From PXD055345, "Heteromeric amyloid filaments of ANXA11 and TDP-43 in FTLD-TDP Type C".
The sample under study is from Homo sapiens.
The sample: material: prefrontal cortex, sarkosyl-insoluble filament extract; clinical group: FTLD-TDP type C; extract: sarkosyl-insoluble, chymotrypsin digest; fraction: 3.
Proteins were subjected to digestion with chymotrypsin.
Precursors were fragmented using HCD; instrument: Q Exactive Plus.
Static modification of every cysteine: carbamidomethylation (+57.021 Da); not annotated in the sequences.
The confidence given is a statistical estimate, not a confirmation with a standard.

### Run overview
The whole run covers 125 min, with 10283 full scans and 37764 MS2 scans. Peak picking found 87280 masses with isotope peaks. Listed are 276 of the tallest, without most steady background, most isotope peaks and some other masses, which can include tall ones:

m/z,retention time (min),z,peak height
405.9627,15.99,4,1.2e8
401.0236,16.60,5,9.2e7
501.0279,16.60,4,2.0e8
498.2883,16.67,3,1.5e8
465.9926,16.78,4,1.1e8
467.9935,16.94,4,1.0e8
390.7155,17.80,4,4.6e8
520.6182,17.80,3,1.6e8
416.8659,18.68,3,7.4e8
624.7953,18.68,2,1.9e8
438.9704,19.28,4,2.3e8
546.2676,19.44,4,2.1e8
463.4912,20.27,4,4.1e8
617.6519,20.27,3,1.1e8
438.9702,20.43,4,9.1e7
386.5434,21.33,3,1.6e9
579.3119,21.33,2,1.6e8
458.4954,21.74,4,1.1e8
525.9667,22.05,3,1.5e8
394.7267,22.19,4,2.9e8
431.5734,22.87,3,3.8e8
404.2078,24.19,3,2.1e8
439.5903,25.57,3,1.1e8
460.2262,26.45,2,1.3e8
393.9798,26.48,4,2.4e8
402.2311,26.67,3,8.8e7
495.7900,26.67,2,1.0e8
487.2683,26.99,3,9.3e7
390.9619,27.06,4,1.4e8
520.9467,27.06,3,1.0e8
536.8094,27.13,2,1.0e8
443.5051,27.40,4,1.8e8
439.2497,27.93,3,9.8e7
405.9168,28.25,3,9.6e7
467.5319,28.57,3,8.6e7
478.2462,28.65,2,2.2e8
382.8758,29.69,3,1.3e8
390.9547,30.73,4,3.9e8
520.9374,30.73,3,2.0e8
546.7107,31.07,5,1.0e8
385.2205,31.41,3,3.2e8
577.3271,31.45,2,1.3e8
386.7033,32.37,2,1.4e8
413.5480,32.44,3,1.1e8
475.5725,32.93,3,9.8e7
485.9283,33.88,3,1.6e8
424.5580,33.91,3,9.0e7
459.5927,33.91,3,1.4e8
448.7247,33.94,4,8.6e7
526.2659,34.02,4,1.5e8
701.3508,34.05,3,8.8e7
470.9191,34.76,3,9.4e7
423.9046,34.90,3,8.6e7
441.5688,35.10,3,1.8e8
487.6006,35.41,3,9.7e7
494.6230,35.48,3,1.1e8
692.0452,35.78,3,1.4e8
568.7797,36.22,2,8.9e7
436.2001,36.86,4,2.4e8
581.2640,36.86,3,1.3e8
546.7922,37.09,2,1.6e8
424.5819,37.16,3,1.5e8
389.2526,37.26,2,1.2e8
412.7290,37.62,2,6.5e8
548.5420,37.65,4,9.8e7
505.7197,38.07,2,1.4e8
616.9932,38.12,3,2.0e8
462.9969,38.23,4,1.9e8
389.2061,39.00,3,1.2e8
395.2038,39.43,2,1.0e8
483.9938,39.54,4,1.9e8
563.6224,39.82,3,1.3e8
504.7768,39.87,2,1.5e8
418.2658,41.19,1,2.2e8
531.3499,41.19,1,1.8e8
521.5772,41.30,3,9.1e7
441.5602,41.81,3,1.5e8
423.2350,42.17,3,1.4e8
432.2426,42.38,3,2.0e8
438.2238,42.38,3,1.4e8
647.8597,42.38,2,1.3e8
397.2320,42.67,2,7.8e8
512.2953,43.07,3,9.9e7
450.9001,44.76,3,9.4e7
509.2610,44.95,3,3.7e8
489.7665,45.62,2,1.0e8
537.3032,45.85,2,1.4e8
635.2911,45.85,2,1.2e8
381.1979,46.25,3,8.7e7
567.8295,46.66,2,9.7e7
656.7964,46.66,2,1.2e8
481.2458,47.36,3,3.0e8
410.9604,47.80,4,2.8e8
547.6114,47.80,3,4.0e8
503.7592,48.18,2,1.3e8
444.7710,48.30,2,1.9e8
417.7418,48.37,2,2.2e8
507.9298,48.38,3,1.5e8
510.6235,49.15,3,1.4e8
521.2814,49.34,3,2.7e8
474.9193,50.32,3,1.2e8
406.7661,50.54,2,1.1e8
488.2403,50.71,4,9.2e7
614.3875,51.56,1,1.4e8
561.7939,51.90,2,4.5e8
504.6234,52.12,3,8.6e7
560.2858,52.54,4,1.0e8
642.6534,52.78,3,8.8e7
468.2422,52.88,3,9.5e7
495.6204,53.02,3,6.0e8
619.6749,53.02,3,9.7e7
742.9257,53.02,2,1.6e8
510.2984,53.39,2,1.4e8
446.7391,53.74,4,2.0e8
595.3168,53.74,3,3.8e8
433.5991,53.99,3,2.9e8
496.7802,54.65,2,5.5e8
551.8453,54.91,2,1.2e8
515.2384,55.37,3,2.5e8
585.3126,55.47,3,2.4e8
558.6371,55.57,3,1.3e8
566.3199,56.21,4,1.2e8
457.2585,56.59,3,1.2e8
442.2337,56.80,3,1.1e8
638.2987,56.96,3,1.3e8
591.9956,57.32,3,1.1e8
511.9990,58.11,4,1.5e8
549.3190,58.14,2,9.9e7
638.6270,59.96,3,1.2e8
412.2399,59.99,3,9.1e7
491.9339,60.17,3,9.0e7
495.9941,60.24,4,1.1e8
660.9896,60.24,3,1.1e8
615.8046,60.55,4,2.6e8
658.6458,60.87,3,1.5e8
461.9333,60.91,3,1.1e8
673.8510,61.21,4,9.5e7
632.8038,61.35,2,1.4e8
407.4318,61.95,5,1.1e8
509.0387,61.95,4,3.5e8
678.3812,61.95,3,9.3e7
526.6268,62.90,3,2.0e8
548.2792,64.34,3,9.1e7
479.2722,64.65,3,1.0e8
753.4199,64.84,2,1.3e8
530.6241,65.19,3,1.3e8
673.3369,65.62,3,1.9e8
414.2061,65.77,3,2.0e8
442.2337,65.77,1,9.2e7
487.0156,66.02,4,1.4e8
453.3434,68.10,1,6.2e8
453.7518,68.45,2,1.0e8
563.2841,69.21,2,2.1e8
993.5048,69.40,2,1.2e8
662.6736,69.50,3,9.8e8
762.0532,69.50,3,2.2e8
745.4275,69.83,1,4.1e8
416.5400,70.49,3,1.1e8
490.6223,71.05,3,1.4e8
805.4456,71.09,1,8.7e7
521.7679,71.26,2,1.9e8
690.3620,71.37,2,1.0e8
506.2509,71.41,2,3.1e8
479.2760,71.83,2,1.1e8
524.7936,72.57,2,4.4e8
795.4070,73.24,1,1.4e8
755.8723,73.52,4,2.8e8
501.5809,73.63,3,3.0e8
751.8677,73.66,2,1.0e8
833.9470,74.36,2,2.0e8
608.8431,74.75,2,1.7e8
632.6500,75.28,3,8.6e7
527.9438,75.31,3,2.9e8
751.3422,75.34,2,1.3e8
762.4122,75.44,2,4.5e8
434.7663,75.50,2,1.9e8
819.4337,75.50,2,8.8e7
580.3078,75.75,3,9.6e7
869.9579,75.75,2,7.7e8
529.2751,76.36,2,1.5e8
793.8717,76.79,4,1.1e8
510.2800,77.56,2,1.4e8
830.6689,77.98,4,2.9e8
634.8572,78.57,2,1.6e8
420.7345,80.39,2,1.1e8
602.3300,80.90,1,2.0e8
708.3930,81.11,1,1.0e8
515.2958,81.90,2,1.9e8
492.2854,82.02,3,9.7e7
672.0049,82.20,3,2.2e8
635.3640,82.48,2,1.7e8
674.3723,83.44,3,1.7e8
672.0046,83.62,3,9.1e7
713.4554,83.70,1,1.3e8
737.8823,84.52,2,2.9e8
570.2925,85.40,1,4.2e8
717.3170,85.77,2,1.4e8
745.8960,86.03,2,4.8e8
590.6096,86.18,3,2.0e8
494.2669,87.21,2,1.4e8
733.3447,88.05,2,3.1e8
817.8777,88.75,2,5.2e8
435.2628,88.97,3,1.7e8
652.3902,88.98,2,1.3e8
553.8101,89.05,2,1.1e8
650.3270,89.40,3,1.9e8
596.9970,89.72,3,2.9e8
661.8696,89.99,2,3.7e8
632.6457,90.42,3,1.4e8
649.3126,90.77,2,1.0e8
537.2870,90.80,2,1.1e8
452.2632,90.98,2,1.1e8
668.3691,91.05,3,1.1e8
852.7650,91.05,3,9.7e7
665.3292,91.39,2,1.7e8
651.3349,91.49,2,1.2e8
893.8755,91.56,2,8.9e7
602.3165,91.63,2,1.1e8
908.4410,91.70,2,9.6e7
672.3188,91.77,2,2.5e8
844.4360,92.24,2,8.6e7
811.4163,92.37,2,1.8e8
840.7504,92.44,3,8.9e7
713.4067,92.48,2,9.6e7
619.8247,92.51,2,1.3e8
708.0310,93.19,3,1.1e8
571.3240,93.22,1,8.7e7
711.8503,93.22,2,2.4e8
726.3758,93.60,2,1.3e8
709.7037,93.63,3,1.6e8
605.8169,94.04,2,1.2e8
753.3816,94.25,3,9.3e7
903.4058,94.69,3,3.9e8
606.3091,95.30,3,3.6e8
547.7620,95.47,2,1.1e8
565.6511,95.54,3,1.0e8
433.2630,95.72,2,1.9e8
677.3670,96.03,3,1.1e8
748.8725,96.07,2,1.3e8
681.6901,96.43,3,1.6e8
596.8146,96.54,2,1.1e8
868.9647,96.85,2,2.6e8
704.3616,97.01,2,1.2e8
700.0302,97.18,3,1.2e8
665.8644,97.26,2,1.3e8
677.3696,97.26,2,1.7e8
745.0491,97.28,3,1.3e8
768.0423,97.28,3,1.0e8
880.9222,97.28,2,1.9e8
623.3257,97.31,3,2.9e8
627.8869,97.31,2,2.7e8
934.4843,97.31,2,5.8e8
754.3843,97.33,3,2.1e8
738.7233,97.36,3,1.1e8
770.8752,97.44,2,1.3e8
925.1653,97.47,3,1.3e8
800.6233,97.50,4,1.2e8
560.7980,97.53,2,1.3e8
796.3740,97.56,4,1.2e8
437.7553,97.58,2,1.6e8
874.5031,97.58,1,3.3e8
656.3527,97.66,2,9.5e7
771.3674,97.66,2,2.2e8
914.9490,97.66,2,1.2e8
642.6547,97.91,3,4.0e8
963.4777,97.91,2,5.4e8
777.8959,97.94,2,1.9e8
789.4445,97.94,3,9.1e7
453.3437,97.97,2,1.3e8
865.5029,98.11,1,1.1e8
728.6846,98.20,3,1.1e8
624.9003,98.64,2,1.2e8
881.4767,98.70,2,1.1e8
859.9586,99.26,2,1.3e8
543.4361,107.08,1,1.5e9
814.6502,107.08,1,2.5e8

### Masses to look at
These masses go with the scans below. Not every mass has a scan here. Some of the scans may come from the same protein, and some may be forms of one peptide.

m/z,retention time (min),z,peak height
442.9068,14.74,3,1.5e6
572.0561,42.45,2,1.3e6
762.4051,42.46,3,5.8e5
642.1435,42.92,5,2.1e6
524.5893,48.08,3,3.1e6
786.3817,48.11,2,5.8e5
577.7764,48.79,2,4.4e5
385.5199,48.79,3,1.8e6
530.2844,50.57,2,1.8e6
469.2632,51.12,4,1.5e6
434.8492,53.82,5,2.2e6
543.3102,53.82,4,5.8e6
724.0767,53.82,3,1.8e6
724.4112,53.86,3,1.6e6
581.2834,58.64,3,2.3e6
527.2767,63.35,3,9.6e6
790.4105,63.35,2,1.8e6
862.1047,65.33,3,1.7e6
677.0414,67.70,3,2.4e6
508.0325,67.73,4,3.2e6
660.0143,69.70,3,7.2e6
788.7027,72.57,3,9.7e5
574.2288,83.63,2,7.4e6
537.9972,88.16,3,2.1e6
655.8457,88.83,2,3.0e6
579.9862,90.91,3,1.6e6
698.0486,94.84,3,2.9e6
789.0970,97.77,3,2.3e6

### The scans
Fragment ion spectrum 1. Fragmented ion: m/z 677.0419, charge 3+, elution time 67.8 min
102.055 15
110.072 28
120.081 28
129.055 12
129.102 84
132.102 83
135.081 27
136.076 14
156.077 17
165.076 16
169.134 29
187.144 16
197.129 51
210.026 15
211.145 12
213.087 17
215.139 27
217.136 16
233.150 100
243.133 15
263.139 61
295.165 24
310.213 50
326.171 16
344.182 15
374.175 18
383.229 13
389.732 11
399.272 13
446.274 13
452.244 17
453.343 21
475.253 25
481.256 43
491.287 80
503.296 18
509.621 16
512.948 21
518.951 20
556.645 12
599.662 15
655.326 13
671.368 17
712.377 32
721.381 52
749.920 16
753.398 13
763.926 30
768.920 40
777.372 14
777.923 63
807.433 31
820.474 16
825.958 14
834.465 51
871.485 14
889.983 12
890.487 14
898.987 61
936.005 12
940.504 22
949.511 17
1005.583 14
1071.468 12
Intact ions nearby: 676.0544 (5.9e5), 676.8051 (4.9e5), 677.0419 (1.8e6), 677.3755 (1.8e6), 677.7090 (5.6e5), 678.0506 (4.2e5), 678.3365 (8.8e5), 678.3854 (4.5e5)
Marked peaks: 132.102 = y1, 233.150 = y2, 399.272 = b4, 389.732 = b7 2+, 446.274 = b8 2+, 1005.583 = b9, 503.296 = b9 2+, 721.381 = b13 2+, 777.923 = b14 2+, 834.465 = b15 2+, 898.987 = b16 2+, 949.511 = b17 2+, 215.139 = y2-H2O, 344.182 = y3-H2O, 712.377 = b13-H2O 2+, 768.920 = b14-H2O 2+, 825.958 = b15-NH3 2+, 889.983 = b16-H2O 2+, 940.504 = b17-H2O 2+, 671.368 = p-NH3 3+, 213.087 = int PD, 243.133 = int LE, 102.055 = immonium E, 110.072 = immonium H, 890.487 = b16-H2O 2+ iso1
Matches:
1. AAKKHLEINPDHSIIETL | near certain
Protein: Heat shock protein HSP 90-alpha (HSP90AA1, P07900)

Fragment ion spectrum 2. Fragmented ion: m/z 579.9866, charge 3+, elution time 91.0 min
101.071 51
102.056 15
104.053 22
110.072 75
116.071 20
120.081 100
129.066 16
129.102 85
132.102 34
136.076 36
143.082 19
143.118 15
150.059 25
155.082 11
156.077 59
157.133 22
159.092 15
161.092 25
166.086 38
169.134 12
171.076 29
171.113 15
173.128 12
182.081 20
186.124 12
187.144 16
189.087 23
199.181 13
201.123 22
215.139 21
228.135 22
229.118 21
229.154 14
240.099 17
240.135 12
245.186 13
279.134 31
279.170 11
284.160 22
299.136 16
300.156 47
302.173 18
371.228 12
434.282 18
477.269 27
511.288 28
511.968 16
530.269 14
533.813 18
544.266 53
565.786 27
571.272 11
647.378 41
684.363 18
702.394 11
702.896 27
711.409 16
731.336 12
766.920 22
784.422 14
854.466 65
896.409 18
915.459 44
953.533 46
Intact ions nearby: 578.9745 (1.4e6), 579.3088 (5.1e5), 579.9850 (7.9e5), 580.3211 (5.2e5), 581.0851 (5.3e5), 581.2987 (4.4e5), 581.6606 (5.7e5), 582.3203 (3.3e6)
Marked peaks: 156.077 = y1, 571.272 = y4, 684.363 = y5, 854.466 = y7, 953.533 = y8, 477.269 = y8 2+, 533.813 = y9 2+, 647.378 = y12 2+, 711.409 = y13 2+, 189.087 = b2, 702.896 = y13-NH3 2+, 766.920 = y14-NH3 2+, 171.076 = b2-H2O, 299.136 = b3-H2O, 161.092 = a2, 228.135 = int GGL, 101.071 = immonium Q, 110.072 = immonium H
Matches:
1. STQQGGLIVGIIRCVH | near certain
Protein: Rabphilin-3A (RPH3A, Q9Y2J0)

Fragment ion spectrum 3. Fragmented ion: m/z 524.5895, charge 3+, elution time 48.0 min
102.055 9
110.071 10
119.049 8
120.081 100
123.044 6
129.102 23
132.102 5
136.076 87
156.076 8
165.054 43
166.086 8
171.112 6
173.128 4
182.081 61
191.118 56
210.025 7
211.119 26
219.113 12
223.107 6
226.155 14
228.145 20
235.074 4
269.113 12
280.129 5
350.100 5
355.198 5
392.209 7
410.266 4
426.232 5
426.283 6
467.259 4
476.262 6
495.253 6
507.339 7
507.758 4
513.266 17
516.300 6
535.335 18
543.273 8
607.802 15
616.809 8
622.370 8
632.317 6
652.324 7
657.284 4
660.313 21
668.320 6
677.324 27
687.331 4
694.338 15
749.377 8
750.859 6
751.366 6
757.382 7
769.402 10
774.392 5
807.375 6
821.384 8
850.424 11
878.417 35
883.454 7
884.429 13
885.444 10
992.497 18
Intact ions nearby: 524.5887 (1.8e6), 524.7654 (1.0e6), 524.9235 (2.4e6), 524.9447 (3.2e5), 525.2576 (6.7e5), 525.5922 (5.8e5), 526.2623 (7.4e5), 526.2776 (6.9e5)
Marked peaks: 182.081 = y1, 269.113 = y2, 694.338 = y6, 677.324 = y11 2+, 750.859 = y12 2+, 219.113 = b2, 476.262 = b4, 749.377 = b6, 878.417 = b7, 616.809 = b10 2+, 652.324 = b11 2+, 668.320 = y11-H2O 2+, 607.802 = b10-H2O 2+, 687.331 = b12-NH3 2+, 191.118 = a2, 850.424 = a7, 226.155 = int PK, 355.198 = int EPK, 426.232 = int PKEA, 513.266 = int PKEAS, 102.055 = immonium E, 120.081 = immonium F, 136.076 = immonium Y, 751.366 = y12 2+ iso1
Matches:
1. AFTRLCEPKEASY | near certain
Protein: Heterochromatin protein 1-binding protein 3 (HP1BP3, Q5SSJ5)

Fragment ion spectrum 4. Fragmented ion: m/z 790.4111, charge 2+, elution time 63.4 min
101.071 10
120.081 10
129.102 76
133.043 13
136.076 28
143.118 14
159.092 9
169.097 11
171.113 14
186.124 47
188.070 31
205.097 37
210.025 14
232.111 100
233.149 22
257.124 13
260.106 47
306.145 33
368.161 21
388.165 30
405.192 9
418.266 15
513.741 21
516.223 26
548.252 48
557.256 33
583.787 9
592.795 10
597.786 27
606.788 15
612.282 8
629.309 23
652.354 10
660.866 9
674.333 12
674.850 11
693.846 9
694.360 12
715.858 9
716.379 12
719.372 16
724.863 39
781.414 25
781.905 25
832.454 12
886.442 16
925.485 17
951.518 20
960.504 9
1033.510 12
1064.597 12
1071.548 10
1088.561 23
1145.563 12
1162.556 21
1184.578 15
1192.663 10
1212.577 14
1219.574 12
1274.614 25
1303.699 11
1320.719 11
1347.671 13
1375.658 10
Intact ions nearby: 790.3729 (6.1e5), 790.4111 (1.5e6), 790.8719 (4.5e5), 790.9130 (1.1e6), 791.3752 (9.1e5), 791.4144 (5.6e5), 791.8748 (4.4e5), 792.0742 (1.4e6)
Marked peaks: 233.149 = y2, 418.266 = y4, 951.518 = y8, 1064.597 = y9, 1192.663 = y10, 1320.719 = y11, 660.866 = y11 2+, 260.106 = b2, 388.165 = b3, 516.223 = b4, 629.309 = b5, 886.442 = b7, 1033.510 = b8, 1162.556 = b9, 1219.574 = b10, 1347.671 = b11, 674.333 = b11 2+, 724.863 = b12 2+, 1303.699 = y11-NH3, 652.354 = y11-NH3 2+, 612.282 = b5-NH3, 715.858 = b12-H2O 2+, 133.043 = a1, 232.111 = a2, 781.414 = p-H2O 2+, 781.905 = p-NH3 2+, 186.124 = int GK, 257.124 = int QQ, 101.071 = immonium Q, 120.081 = immonium F
Matches:
1. CVQQLKEFEGKTL | near certain
Protein: Heat shock protein HSP 90-alpha (HSP90AA1, P07900) (or a close relative)

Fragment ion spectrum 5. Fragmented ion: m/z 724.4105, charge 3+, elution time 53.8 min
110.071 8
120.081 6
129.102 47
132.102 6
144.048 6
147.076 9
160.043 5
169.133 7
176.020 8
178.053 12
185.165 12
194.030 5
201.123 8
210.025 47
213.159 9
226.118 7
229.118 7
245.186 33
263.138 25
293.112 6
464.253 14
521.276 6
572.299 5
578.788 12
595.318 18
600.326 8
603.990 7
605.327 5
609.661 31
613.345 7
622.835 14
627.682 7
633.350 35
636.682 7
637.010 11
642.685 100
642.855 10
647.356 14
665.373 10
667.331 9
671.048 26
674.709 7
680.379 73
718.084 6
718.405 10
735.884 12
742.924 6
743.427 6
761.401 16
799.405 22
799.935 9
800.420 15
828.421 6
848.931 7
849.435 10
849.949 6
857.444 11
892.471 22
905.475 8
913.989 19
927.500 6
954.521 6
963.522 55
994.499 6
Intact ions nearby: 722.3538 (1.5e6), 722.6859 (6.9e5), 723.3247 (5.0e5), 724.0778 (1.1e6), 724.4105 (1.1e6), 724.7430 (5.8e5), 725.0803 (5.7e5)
Marked peaks: 132.102 = y1, 245.186 = y2, 613.345 = b5, 799.405 = b7, 927.500 = b8, 464.253 = b8 2+, 521.276 = b9 2+, 578.788 = b10 2+, 735.884 = b13 2+, 799.935 = b14 2+, 857.444 = b15 2+, 913.989 = b16 2+, 963.522 = b17 2+, 848.931 = b15-NH3 2+, 905.475 = b16-NH3 2+, 954.521 = b17-H2O 2+, 718.405 = p-NH3 3+, 849.435 = b15-NH3 2+ iso1
Matches:
1. RQKAEADKNDKSVKDLVIL via the M+1 peak | near certain
Protein: Heat shock protein HSP 90-alpha (HSP90AA1, P07900)

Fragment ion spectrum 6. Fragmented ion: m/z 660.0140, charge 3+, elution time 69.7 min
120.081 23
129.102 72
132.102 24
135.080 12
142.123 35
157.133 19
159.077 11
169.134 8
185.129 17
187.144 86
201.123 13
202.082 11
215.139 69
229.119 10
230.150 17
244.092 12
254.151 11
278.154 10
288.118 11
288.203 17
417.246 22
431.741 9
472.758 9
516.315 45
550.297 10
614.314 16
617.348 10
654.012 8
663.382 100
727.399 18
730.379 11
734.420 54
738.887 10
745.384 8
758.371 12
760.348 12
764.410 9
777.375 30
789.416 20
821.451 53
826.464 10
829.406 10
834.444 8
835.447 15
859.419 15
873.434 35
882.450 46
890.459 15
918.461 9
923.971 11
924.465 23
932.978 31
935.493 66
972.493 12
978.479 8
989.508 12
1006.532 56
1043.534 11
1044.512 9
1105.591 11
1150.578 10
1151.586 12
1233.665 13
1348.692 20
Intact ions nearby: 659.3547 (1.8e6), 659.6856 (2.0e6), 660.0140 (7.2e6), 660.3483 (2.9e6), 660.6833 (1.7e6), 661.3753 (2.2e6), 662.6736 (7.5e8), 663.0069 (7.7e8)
Marked peaks: 132.102 = y1, 288.203 = y2, 417.246 = y3, 516.315 = y4, 663.382 = y5, 734.420 = y6, 821.451 = y7, 935.493 = y8, 1006.532 = y9, 1105.591 = y10, 1233.665 = y11, 1348.692 = y12, 738.887 = y13 2+, 789.416 = y14 2+, 882.450 = y16 2+, 932.978 = y17 2+, 215.139 = b2, 873.434 = b8, 972.493 = b9, 1043.534 = b10, 923.971 = b17 2+, 918.461 = y8-NH3, 989.508 = y9-NH3, 730.379 = y13-NH3 2+, 924.465 = y17-NH3 2+, 254.151 = b3-H2O, 187.144 = a2, 654.012 = p-H2O 3+, 159.077 = int TG, 201.123 = int VE-CO, 202.082 = int NS, 229.119 = int VE, 230.150 = int TK, 244.092 = int DQ, 288.118 = int TGE, 120.081 = immonium F
Matches:
1. ITGETKDQVANSAFVERL | near certain
Protein: Heat shock protein HSP 90-alpha (HSP90AA1, P07900)

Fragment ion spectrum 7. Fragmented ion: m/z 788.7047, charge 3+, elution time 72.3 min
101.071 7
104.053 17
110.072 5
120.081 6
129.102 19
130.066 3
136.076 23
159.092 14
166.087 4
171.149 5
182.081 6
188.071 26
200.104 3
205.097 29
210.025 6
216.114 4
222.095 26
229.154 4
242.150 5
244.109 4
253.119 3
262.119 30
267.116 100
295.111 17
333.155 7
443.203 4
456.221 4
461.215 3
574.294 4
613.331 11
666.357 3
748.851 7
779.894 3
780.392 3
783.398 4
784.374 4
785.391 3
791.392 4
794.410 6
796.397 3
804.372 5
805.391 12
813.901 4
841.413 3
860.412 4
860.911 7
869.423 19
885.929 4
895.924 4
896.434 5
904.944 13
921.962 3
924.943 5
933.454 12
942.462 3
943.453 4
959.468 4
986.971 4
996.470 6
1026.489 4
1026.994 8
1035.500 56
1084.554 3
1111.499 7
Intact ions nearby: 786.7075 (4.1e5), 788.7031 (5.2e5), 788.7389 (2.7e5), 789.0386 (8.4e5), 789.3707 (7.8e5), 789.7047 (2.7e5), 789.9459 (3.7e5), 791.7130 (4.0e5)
Marked peaks: 205.097 = y1, 262.119 = y2, 333.155 = y3, 461.215 = y4, 574.294 = y5, 943.453 = y16 2+, 986.971 = y17 2+, 1035.500 = y18 2+, 295.111 = b2, 244.109 = y2-H2O, 443.203 = y4-H2O, 1026.489 = y18-H2O 2+, 1026.994 = y18-NH3 2+, 267.116 = a2, 200.104 = int QA, 242.150 = int LQ, 456.221 = int PSDR, 666.357 = int PSDRPL, 101.071 = immonium Q, 104.053 = immonium M, 136.076 = immonium Y, 159.092 = immonium W
Matches:
1. MYPSDRPLQSN[Deamidated]DKEQLQAGW | toss-up
2. MYPSDRPLQSNDKEQ[Deamidated]LQAGW | long shot
3. MYPSDRPLQ[Deamidated]SNDKEQLQAGW | long shot
Protein: Rabphilin-3A (RPH3A, Q9Y2J0)

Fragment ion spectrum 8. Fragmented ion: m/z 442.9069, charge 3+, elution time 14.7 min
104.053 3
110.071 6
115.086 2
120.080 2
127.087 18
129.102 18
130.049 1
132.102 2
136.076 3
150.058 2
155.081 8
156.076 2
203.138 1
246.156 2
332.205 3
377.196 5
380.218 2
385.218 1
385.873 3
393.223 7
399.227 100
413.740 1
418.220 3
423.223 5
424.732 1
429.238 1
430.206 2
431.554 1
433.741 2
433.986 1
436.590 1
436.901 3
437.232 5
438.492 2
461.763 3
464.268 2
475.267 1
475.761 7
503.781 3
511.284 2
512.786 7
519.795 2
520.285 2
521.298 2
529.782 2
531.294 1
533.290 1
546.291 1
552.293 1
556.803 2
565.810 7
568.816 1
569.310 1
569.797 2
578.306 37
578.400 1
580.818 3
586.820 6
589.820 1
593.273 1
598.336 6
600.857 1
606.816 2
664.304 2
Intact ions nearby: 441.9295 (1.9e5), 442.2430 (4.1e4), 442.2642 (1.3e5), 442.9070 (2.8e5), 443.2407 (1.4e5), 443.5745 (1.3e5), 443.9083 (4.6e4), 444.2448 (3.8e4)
Marked peaks: 150.058 = y1, 377.196 = y3, 593.273 = y5, 664.304 = y6, 586.820 = y10 2+, 155.081 = b2, 332.205 = b6 2+, 475.761 = b9 2+, 511.284 = b10 2+, 529.782 = y9-NH3 2+, 578.306 = y10-NH3 2+, 580.818 = b11-NH3 2+, 127.087 = a2, 436.901 = p-H2O 3+, 437.232 = p-NH3 3+, 104.053 = immonium M
Matches:
1. GPPVRRASEARM | near certain
Protein: Rabphilin-3A (RPH3A, Q9Y2J0)

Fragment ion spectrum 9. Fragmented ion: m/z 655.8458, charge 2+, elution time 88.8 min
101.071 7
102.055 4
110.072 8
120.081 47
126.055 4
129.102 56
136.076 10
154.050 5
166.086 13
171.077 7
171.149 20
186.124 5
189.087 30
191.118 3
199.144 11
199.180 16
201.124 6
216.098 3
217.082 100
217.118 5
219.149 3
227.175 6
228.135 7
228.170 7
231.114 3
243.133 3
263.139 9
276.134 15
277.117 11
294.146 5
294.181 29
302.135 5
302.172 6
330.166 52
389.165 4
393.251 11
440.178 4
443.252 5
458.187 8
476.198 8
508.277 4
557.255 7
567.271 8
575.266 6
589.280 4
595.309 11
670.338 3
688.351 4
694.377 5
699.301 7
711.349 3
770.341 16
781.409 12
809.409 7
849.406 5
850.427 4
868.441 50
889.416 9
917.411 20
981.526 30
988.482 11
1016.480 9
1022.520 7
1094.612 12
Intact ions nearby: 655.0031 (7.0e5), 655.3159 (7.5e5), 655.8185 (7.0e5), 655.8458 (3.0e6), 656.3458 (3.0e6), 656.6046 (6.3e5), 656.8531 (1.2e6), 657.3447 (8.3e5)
Marked peaks: 166.086 = y1, 294.181 = y2, 393.251 = y3, 508.277 = y4, 595.309 = y5, 694.377 = y6, 781.409 = y7, 868.441 = y8, 981.526 = y9, 1094.612 = y10, 217.082 = b2, 330.166 = b3, 443.252 = b4, 850.427 = y8-H2O, 189.087 = a2, 302.172 = a3, 199.180 = int II-CO, 201.124 = int IS, 227.175 = int II, 228.170 = int VK, 243.133 = int EI, 302.135 = int VSD, 389.165 = int SVSD, 102.055 = immonium E, 120.081 = immonium F
Matches:
1. SEIISSVSDVKF | near certain
Protein: Serine/threonine-protein phosphatase 2A 55 kDa regulatory subunit B gamma isoform (PPP2R2C, Q9Y2T4)

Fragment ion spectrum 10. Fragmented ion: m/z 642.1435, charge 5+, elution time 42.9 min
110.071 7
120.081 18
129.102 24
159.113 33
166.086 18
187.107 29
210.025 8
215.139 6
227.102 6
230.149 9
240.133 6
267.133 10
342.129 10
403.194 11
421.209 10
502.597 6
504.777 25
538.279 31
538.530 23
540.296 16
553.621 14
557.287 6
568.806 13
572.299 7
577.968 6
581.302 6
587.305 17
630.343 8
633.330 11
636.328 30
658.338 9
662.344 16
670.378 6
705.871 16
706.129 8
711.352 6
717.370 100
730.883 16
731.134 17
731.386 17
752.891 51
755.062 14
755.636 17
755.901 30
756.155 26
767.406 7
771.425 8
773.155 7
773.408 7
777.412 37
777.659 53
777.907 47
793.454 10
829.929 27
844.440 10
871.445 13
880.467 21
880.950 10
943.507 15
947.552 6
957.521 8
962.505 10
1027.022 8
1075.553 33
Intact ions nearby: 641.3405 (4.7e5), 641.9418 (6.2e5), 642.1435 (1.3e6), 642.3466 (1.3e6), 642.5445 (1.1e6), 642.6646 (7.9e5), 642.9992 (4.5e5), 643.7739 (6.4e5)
Marked peaks: 166.086 = y1, 962.505 = y15 2+, 1027.022 = y16 2+, 1075.553 = y17 2+, 717.370 = y17 3+, 755.062 = y18 3+, 187.107 = b2, 943.507 = b9, 568.806 = b11-NH3 2+, 633.330 = b12-NH3 2+, 159.113 = a2, 342.129 = int PED, 120.081 = immonium F
Matches:
1. VSVTKEGLELPEDEEEKKKQEEKKTKF via the M+1 peak | toss-up
Protein: Heat shock protein HSP 90-alpha (HSP90AA1, P07900), if the peptide is right

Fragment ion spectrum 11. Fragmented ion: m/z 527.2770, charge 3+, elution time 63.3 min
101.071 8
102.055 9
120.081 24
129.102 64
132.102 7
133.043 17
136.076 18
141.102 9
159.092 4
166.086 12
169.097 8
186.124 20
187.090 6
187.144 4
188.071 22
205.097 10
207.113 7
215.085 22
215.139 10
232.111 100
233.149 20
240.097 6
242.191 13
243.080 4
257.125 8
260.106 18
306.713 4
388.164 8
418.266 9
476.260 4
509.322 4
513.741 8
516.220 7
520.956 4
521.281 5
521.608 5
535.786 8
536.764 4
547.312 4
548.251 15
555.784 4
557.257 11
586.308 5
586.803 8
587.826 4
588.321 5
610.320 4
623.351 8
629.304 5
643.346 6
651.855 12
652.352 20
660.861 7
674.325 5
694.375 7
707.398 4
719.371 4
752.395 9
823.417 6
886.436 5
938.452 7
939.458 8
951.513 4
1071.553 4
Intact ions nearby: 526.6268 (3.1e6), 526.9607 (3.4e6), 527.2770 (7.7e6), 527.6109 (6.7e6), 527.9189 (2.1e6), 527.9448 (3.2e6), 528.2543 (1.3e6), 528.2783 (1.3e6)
Same neutral mass as scan 4, at another charge and at about the same time. Recurring here: that scan's b3, b4, b5, b7, y2, y4, y8 and y11 2+.
Marked peaks: 132.102 = y1, 233.149 = y2, 418.266 = y4, 547.312 = y5, 694.375 = y6, 823.417 = y7, 951.513 = y8, 476.260 = y8 2+, 660.861 = y11 2+, 260.106 = b2, 388.164 = b3, 516.220 = b4, 629.304 = b5, 886.436 = b7, 215.139 = y2-H2O, 587.826 = y10-H2O 2+, 588.321 = y10-NH3 2+, 651.855 = y11-H2O 2+, 652.352 = y11-NH3 2+, 133.043 = a1, 232.111 = a2, 186.124 = int GK, 257.125 = int QQ, 101.071 = immonium Q, 102.055 = immonium E, 120.081 = immonium F
Matches:
1. CVQQLKEFEGKTL | near certain
Protein: Heat shock protein HSP 90-alpha (HSP90AA1, P07900) (or a close relative)

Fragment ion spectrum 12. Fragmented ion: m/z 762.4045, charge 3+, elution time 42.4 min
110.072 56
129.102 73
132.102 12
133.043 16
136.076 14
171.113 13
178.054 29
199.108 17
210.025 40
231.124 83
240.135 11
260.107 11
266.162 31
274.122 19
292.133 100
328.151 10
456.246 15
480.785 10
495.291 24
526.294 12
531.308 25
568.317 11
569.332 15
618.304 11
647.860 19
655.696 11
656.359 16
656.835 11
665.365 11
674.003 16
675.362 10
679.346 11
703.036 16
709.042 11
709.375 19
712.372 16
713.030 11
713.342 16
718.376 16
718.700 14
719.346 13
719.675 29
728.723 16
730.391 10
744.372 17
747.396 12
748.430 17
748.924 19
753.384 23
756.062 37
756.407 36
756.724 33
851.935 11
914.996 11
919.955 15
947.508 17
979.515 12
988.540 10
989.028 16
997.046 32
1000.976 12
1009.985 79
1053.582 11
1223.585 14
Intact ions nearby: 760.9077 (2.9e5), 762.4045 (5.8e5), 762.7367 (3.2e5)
Marked peaks: 132.102 = y1, 292.133 = y2, 1223.585 = y12, 199.108 = b2, 328.151 = b3, 456.246 = b4, 569.332 = b5, 531.308 = b10 2+, 947.508 = b19 2+, 997.046 = b20 2+, 274.122 = y2-H2O, 988.540 = b20-NH3 2+, 171.113 = a2, 756.062 = p-H2O 3+, 110.072 = immonium H, 133.043 = immonium C(cam)
Matches:
1. TPEKIKGGIHTADTKTAGSVCL via the M+1 peak | very likely
Protein: RNA 3'-terminal phosphate cyclase (RTCA, O00442)

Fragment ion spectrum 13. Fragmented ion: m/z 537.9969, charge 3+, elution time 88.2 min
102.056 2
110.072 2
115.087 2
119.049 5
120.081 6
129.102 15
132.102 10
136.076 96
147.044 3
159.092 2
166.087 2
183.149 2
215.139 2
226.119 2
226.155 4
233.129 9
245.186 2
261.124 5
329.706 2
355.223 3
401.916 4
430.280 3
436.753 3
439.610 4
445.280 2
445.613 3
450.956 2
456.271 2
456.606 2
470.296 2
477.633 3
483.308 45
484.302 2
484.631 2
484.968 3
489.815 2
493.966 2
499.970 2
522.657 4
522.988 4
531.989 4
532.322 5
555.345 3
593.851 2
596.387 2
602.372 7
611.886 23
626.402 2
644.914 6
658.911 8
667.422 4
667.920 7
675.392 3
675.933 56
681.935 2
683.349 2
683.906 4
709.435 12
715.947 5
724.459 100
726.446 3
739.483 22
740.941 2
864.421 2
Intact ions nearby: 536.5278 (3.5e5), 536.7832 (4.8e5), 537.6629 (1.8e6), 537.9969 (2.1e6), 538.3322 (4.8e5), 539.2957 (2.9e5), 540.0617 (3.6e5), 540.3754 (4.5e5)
Marked peaks: 132.102 = y1, 245.186 = y2, 470.296 = y4, 626.402 = y5, 739.483 = y6, 555.345 = y9 2+, 611.886 = y10 2+, 675.933 = y11 2+, 450.956 = y11 3+, 724.459 = y12 2+, 483.308 = y12 3+, 261.124 = b2, 329.706 = b5 2+, 436.753 = b7 2+, 683.906 = b11 2+, 667.422 = y11-NH3 2+, 715.947 = y12-NH3 2+, 675.392 = b11-NH3 2+, 233.129 = a2, 531.989 = p-NH3 3+, 226.119 = int PQ, 226.155 = int PK, 709.435 = int PKLRVD, 136.076 = immonium Y, 532.322 = p-NH3 3+ iso1, 667.920 = y11-NH3 2+ iso1
Matches:
1. YPKLRVDIRPQLL via the M+1 peak | near certain
Protein: Heterochromatin protein 1-binding protein 3 (HP1BP3, Q5SSJ5)

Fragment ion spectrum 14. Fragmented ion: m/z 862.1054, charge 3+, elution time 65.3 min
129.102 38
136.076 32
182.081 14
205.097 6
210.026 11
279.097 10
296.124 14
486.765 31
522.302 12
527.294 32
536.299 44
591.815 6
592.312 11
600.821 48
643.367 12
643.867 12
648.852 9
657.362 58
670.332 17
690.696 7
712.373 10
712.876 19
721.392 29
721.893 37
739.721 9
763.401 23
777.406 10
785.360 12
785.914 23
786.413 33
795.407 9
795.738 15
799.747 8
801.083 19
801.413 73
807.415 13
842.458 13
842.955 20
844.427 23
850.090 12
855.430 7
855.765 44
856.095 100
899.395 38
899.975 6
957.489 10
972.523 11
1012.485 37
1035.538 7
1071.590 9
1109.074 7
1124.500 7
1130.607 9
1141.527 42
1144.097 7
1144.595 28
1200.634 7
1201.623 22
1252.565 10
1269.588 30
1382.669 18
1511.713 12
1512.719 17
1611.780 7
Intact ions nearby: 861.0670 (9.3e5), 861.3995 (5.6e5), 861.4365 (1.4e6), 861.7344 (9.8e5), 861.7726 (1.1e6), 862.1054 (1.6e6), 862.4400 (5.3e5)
Marked peaks: -
Matches: none found

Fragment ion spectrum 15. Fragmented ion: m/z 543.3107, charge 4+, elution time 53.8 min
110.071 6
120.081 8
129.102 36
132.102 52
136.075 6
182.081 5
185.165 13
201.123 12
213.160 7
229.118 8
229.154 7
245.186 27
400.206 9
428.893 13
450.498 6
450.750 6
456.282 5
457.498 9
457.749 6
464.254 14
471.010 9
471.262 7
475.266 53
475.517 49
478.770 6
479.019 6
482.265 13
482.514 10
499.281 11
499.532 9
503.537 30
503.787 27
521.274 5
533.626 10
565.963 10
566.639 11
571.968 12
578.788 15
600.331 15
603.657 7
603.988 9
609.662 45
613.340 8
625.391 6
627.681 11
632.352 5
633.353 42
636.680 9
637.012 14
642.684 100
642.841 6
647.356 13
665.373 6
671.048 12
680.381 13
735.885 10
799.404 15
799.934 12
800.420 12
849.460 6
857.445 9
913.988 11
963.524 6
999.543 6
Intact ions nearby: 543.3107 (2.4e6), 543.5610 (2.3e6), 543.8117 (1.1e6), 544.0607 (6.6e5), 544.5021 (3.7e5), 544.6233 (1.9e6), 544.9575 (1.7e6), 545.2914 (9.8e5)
Marked peaks: 132.102 = y1, 245.186 = y2, 613.340 = b5, 799.404 = b7, 400.206 = b7 2+, 464.254 = b8 2+, 521.274 = b9 2+, 578.788 = b10 2+, 642.841 = b11 2+, 428.893 = b11 3+, 735.885 = b13 2+, 799.934 = b14 2+, 533.626 = b14 3+, 857.445 = b15 2+, 571.968 = b15 3+, 913.988 = b16 2+, 609.662 = b16 3+, 963.524 = b17 2+, 642.684 = b17 3+, 680.381 = b18 3+, 185.165 = int LV-CO, 201.123 = int DL-CO, 213.160 = int LV, 229.118 = int DL, 456.282 = int VKDL
Matches:
1. RQKAEADKNDKSVKDLVIL | near certain
Protein: Heat shock protein HSP 90-alpha (HSP90AA1, P07900)

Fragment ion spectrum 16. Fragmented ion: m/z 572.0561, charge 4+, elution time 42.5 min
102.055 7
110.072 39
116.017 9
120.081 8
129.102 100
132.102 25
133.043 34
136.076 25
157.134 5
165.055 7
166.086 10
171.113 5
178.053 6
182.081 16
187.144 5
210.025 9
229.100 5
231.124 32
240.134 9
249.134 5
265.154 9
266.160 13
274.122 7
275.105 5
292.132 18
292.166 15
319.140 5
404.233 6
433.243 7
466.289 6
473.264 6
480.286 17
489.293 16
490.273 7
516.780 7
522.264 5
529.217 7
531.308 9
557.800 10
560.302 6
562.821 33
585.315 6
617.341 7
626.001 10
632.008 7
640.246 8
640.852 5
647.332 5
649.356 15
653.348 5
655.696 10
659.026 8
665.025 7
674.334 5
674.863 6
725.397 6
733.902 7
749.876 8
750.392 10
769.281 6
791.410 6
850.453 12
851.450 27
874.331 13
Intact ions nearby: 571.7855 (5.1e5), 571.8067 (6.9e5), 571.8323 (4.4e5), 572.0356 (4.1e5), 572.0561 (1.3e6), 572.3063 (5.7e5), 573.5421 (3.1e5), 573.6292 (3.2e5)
Marked peaks: 132.102 = y1, 292.132 = y2, 531.308 = b10 2+, 617.341 = b12 2+, 674.863 = b13 2+, 725.397 = b14 2+, 560.302 = b16 3+, 632.008 = b19 3+, 665.025 = b20 3+, 274.122 = y2-H2O, 171.113 = a2, 102.055 = immonium E, 110.072 = immonium H, 133.043 = immonium C(cam)
Matches:
1. TPEKIKGGIHTADTKTAGSVCL via the M+1 peak | very likely
Protein: RNA 3'-terminal phosphate cyclase (RTCA, O00442)

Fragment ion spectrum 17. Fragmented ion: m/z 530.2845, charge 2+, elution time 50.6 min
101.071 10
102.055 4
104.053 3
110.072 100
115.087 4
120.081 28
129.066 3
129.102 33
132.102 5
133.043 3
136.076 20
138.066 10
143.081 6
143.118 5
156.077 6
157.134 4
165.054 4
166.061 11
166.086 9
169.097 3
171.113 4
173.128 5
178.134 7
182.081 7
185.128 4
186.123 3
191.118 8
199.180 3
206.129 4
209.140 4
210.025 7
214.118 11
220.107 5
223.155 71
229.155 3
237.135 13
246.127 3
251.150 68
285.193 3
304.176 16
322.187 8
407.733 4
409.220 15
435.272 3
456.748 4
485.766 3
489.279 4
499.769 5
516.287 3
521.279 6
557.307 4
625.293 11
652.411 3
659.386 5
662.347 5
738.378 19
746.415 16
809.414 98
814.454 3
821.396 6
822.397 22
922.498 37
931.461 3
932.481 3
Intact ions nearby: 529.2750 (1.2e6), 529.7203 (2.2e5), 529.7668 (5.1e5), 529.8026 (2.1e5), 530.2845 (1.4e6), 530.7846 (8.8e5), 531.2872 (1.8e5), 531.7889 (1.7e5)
Marked peaks: 166.086 = y1, 409.220 = y3, 625.293 = y5, 738.378 = y6, 809.414 = y7, 922.498 = y8, 251.150 = b2, 322.187 = b3, 435.272 = b4, 304.176 = b3-H2O, 223.155 = a2, 521.279 = p-H2O 2+, 157.134 = int LA-CO, 185.128 = int LA, 110.072 = immonium H, 120.081 = immonium F
Matches:
1. HLAITDRSF | near certain
Protein: Serine/threonine-protein phosphatase 2A 55 kDa regulatory subunit B gamma isoform (PPP2R2C, Q9Y2T4)

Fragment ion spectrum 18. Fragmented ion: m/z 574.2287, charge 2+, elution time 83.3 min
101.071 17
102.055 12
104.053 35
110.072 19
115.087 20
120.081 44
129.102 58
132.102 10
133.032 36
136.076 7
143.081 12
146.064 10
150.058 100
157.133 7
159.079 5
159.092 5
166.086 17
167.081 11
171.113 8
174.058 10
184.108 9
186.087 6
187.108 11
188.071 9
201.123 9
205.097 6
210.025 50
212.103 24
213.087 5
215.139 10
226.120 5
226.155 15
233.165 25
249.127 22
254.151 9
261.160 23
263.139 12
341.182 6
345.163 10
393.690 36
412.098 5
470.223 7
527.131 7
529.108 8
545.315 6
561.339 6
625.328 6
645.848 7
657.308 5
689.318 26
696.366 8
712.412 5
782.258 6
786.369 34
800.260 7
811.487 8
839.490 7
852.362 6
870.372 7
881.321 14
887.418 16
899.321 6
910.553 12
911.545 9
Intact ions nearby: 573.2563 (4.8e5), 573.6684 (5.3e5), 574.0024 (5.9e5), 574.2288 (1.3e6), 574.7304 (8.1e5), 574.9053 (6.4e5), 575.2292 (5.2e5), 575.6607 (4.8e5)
Marked peaks: -
Matches: not identified

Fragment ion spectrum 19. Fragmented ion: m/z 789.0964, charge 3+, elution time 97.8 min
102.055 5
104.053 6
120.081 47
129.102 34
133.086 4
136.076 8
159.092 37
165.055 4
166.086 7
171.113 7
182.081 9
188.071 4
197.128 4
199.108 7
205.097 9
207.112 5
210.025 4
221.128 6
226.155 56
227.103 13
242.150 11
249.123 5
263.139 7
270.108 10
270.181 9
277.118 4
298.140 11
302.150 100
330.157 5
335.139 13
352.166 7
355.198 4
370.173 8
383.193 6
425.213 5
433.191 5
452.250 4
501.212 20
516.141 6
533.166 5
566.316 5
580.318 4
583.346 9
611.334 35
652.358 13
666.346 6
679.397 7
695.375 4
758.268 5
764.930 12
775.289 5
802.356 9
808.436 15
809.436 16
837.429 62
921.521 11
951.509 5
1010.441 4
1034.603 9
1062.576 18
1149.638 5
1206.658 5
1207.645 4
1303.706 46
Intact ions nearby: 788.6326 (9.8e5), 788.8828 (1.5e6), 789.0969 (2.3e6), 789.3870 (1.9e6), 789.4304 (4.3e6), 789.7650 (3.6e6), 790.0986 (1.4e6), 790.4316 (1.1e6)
Marked peaks: 166.086 = y1, 263.139 = y2, 679.397 = y5, 808.436 = y6, 921.521 = y7, 1034.603 = y8, 1149.638 = y9, 1206.658 = y10, 1303.706 = y11, 652.358 = y11 2+, 764.930 = y13 2+, 330.157 = b2, 611.334 = b5, 837.429 = b7, 1062.576 = b9, 580.318 = b10 2+, 666.346 = b12 2+, 809.436 = a7, 199.108 = int PE-CO, 226.155 = int PK, 227.103 = int PE, 270.108 = int PGD, 355.198 = int EPK, 383.193 = int PGDL, 452.250 = int PEPK, 102.055 = immonium E, 104.053 = immonium M, 120.081 = immonium F
Matches:
1. [Acetyl]-MRAPIPEPKPGDLIEIFRPF | near certain
Protein: Phospholipase A and acyltransferase 3 (PLAAT3, P53816)

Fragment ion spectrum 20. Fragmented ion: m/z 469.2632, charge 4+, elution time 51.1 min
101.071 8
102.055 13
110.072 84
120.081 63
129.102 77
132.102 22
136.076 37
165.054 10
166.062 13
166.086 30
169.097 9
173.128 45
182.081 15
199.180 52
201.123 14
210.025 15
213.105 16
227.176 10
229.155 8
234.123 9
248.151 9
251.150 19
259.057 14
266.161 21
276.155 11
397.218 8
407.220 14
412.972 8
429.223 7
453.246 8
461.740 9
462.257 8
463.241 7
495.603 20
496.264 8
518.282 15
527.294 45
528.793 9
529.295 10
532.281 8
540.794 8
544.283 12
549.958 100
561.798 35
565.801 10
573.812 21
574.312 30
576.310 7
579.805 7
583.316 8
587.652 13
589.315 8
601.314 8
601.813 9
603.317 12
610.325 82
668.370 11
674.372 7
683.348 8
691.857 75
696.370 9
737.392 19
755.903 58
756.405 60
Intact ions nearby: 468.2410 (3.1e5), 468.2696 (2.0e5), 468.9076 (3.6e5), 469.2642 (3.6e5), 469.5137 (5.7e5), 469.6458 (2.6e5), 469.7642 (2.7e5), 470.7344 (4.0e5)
Marked peaks: 182.081 = y1, 276.155 = y4 2+, 397.218 = y6 2+, 461.740 = y7 2+, 518.282 = y8 2+, 561.798 = y9 2+, 610.325 = y10 2+, 407.220 = y10 3+, 691.857 = y11 2+, 755.903 = y12 2+, 549.958 = y13 3+, 587.652 = y14 3+, 227.176 = b2, 601.314 = y10-H2O 2+, 601.813 = y10-NH3 2+, 683.348 = y11-NH3 2+, 199.180 = a2, 173.128 = int SL-CO, 201.123 = int SL, 251.150 = int IH, 266.161 = int HK, 429.223 = int HKY, 102.055 = immonium E, 110.072 = immonium H, 136.076 = immonium Y, 756.405 = y12 2+ iso1
Matches:
1. IIHKYPSLELERRGY | near certain
Protein: Heterochromatin protein 1-binding protein 3 (HP1BP3, Q5SSJ5)

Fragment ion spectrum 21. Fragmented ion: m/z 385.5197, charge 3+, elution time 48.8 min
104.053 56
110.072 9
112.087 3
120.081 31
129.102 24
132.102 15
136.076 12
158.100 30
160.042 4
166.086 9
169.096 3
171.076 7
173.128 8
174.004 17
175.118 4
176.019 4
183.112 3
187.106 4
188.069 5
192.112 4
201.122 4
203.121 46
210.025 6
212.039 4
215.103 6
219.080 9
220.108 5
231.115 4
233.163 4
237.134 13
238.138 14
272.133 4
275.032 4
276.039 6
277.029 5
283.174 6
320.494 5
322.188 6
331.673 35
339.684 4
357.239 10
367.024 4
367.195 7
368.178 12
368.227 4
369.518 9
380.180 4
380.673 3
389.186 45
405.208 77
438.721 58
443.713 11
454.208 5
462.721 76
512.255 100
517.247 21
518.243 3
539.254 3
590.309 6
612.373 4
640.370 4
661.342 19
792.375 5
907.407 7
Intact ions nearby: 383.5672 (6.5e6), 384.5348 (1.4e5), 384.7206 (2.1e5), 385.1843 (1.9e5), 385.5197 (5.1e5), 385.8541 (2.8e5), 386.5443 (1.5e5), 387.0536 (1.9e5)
Marked peaks: 166.086 = y1, 322.188 = y2, 339.684 = y5 2+, 405.208 = y6 2+, 462.721 = y7 2+, 512.255 = y8 2+, 231.115 = b2, 590.309 = y4-NH3, 661.342 = y5-NH3, 792.375 = y6-NH3, 907.407 = y7-NH3, 454.208 = y7-NH3 2+, 203.121 = a2, 187.106 = int VD-CO, 215.103 = int VD, 104.053 = immonium M, 112.087 = immonium R-NH3, 120.081 = immonium F
Matches:
1. MVDMARERF | near certain
Protein: Uncharacterized aarF domain-containing protein kinase 5 (ADCK5, Q3MIX3)

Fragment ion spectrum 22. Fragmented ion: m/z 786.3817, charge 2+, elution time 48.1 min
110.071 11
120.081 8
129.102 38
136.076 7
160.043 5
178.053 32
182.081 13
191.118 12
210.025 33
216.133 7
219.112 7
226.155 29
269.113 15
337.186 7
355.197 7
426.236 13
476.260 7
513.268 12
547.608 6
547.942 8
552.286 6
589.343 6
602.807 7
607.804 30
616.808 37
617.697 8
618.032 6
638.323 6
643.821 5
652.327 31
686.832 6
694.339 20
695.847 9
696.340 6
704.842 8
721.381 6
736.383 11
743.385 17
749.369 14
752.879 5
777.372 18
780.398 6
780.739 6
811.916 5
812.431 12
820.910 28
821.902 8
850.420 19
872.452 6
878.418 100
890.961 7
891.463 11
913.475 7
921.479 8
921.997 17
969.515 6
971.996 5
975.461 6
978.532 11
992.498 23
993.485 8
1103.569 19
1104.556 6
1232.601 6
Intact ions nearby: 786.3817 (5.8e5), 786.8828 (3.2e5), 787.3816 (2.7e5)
Same neutral mass as scan 3, in a different charge state and at about the same time. Shared peaks include that scan's b4, b6, b7, b10 2+, b11 2+, y1, y2 and y6.
Marked peaks: 182.081 = y1, 269.113 = y2, 694.339 = y6, 219.112 = b2, 476.260 = b4, 589.343 = b5, 749.369 = b6, 878.418 = b7, 975.461 = b8, 1103.569 = b9, 552.286 = b9 2+, 1232.601 = b10, 616.808 = b10 2+, 652.327 = b11 2+, 695.847 = b12 2+, 607.804 = b10-H2O 2+, 643.821 = b11-NH3 2+, 686.832 = b12-H2O 2+, 191.118 = a2, 721.381 = a6, 850.420 = a7, 777.372 = p-H2O 2+, 226.155 = int PK, 337.186 = int EPK-H2O, 355.197 = int EPK, 426.236 = int PKEA, 513.268 = int PKEAS, 120.081 = immonium F, 136.076 = immonium Y
Matches:
1. AFTRLCEPKEASY | near certain
Protein: Heterochromatin protein 1-binding protein 3 (HP1BP3, Q5SSJ5)

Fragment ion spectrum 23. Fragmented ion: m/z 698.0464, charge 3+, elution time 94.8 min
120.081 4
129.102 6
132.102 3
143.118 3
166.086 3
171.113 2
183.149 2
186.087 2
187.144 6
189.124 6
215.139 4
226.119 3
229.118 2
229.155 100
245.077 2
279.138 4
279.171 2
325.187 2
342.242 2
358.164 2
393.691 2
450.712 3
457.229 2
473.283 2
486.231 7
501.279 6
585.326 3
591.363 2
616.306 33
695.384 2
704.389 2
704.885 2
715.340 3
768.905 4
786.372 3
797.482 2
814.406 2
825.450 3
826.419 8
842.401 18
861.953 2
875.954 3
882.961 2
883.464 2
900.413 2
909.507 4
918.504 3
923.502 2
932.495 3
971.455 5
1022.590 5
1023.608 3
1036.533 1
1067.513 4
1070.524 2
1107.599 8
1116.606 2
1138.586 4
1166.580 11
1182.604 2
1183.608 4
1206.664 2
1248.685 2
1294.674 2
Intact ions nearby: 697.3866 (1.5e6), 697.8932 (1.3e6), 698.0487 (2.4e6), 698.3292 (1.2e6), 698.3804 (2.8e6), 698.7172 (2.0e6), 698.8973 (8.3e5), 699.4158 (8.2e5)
Marked peaks: 132.102 = y1, 229.155 = y2, 342.242 = y3, 501.279 = b5, 616.306 = b6, 842.401 = b8, 1067.513 = b10, 1166.580 = b11, 1294.674 = b12, 704.389 = b13 2+, 768.905 = b14 2+, 826.419 = b15 2+, 875.954 = b16 2+, 932.495 = b17 2+, 695.384 = b13-H2O 2+, 473.283 = a5, 814.406 = a8, 1138.586 = a11, 143.118 = int AV-CO, 171.113 = int AV, 226.119 = int PQ, 245.077 = int ED, 325.187 = int PQV, 358.164 = int LED, 457.229 = int LEDV, 704.885 = b13 2+ iso1
Matches:
1. RSSAVDPEPQVKLEDVLPL | near certain
Protein: Heterochromatin protein 1-binding protein 3 (HP1BP3, Q5SSJ5)

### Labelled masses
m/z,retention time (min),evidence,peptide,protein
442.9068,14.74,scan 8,GPPVRRASEARM,RPH3A
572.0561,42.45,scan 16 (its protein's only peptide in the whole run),TPEKIKGGIHTADTKTAGSVCL via the M+1 peak,RTCA (rests on one peptide)
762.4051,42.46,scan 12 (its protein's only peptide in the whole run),TPEKIKGGIHTADTKTAGSVCL via the M+1 peak,RTCA (rests on one peptide)
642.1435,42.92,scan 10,VSVTKEGLELPEDEEEKKKQEEKKTKF via the M+1 peak (uncertain),"HSP90AA1, if the peptide is right"
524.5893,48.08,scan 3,AFTRLCEPKEASY,HP1BP3
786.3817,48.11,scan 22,AFTRLCEPKEASY,HP1BP3
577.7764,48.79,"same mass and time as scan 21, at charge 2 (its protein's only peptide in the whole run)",MVDMARERF,ADCK5 (rests on one peptide)
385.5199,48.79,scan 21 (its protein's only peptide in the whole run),MVDMARERF,ADCK5 (rests on one peptide)
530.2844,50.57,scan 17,HLAITDRSF,PPP2R2C
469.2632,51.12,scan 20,IIHKYPSLELERRGY,HP1BP3
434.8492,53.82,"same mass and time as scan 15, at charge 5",RQKAEADKNDKSVKDLVIL,HSP90AA1
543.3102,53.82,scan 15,RQKAEADKNDKSVKDLVIL,HSP90AA1
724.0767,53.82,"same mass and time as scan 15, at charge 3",RQKAEADKNDKSVKDLVIL,HSP90AA1
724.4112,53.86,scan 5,RQKAEADKNDKSVKDLVIL via the M+1 peak,HSP90AA1
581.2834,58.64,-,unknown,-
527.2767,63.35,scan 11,CVQQLKEFEGKTL,HSP90AA1 (or a close relative)
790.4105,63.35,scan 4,CVQQLKEFEGKTL,HSP90AA1 (or a close relative)
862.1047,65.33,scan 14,unknown,-
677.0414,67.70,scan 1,AAKKHLEINPDHSIIETL,HSP90AA1
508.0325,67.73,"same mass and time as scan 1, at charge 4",AAKKHLEINPDHSIIETL,HSP90AA1
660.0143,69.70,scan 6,ITGETKDQVANSAFVERL,HSP90AA1
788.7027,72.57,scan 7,MYPSDRPLQSN[Deamidated]DKEQLQAGW (site uncertain),RPH3A
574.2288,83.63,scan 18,unknown,-
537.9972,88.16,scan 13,YPKLRVDIRPQLL via the M+1 peak,HP1BP3
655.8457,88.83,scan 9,SEIISSVSDVKF,PPP2R2C
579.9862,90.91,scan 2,STQQGGLIVGIIRCVH,RPH3A
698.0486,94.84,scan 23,RSSAVDPEPQVKLEDVLPL,HP1BP3
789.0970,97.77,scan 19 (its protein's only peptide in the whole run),[Acetyl]-MRAPIPEPKPGDLIEIFRPF,PLAAT3 (rests on one peptide)

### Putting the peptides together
- Scans 1, 4, 5, 6, 11 and 15: 4 peptides of Heat shock protein HSP 90-alpha (HSP90AA1, P07900). These scans cover residues 494-511, 529-541 and 629-665 of its 732 residues. 1 of the peptides could also come from a close relative. Scan 10 may belong here too.
- Scans 2, 7 and 8: 3 peptides of Rabphilin-3A (RPH3A, Q9Y2J0). These scans cover residues 14-33, 230-241 and 561-576 of its 694 residues.
- Scans 3, 13, 20, 22 and 23: 4 peptides of Heterochromatin protein 1-binding protein 3 (HP1BP3, Q5SSJ5). These scans cover residues 187-201, 247-278 and 289-301 of its 553 residues.
- Scans 9 and 17: 2 peptides of Serine/threonine-protein phosphatase 2A 55 kDa regulatory subunit B gamma isoform (PPP2R2C, Q9Y2T4). These scans cover residues 200-208 and 278-289 of its 447 residues.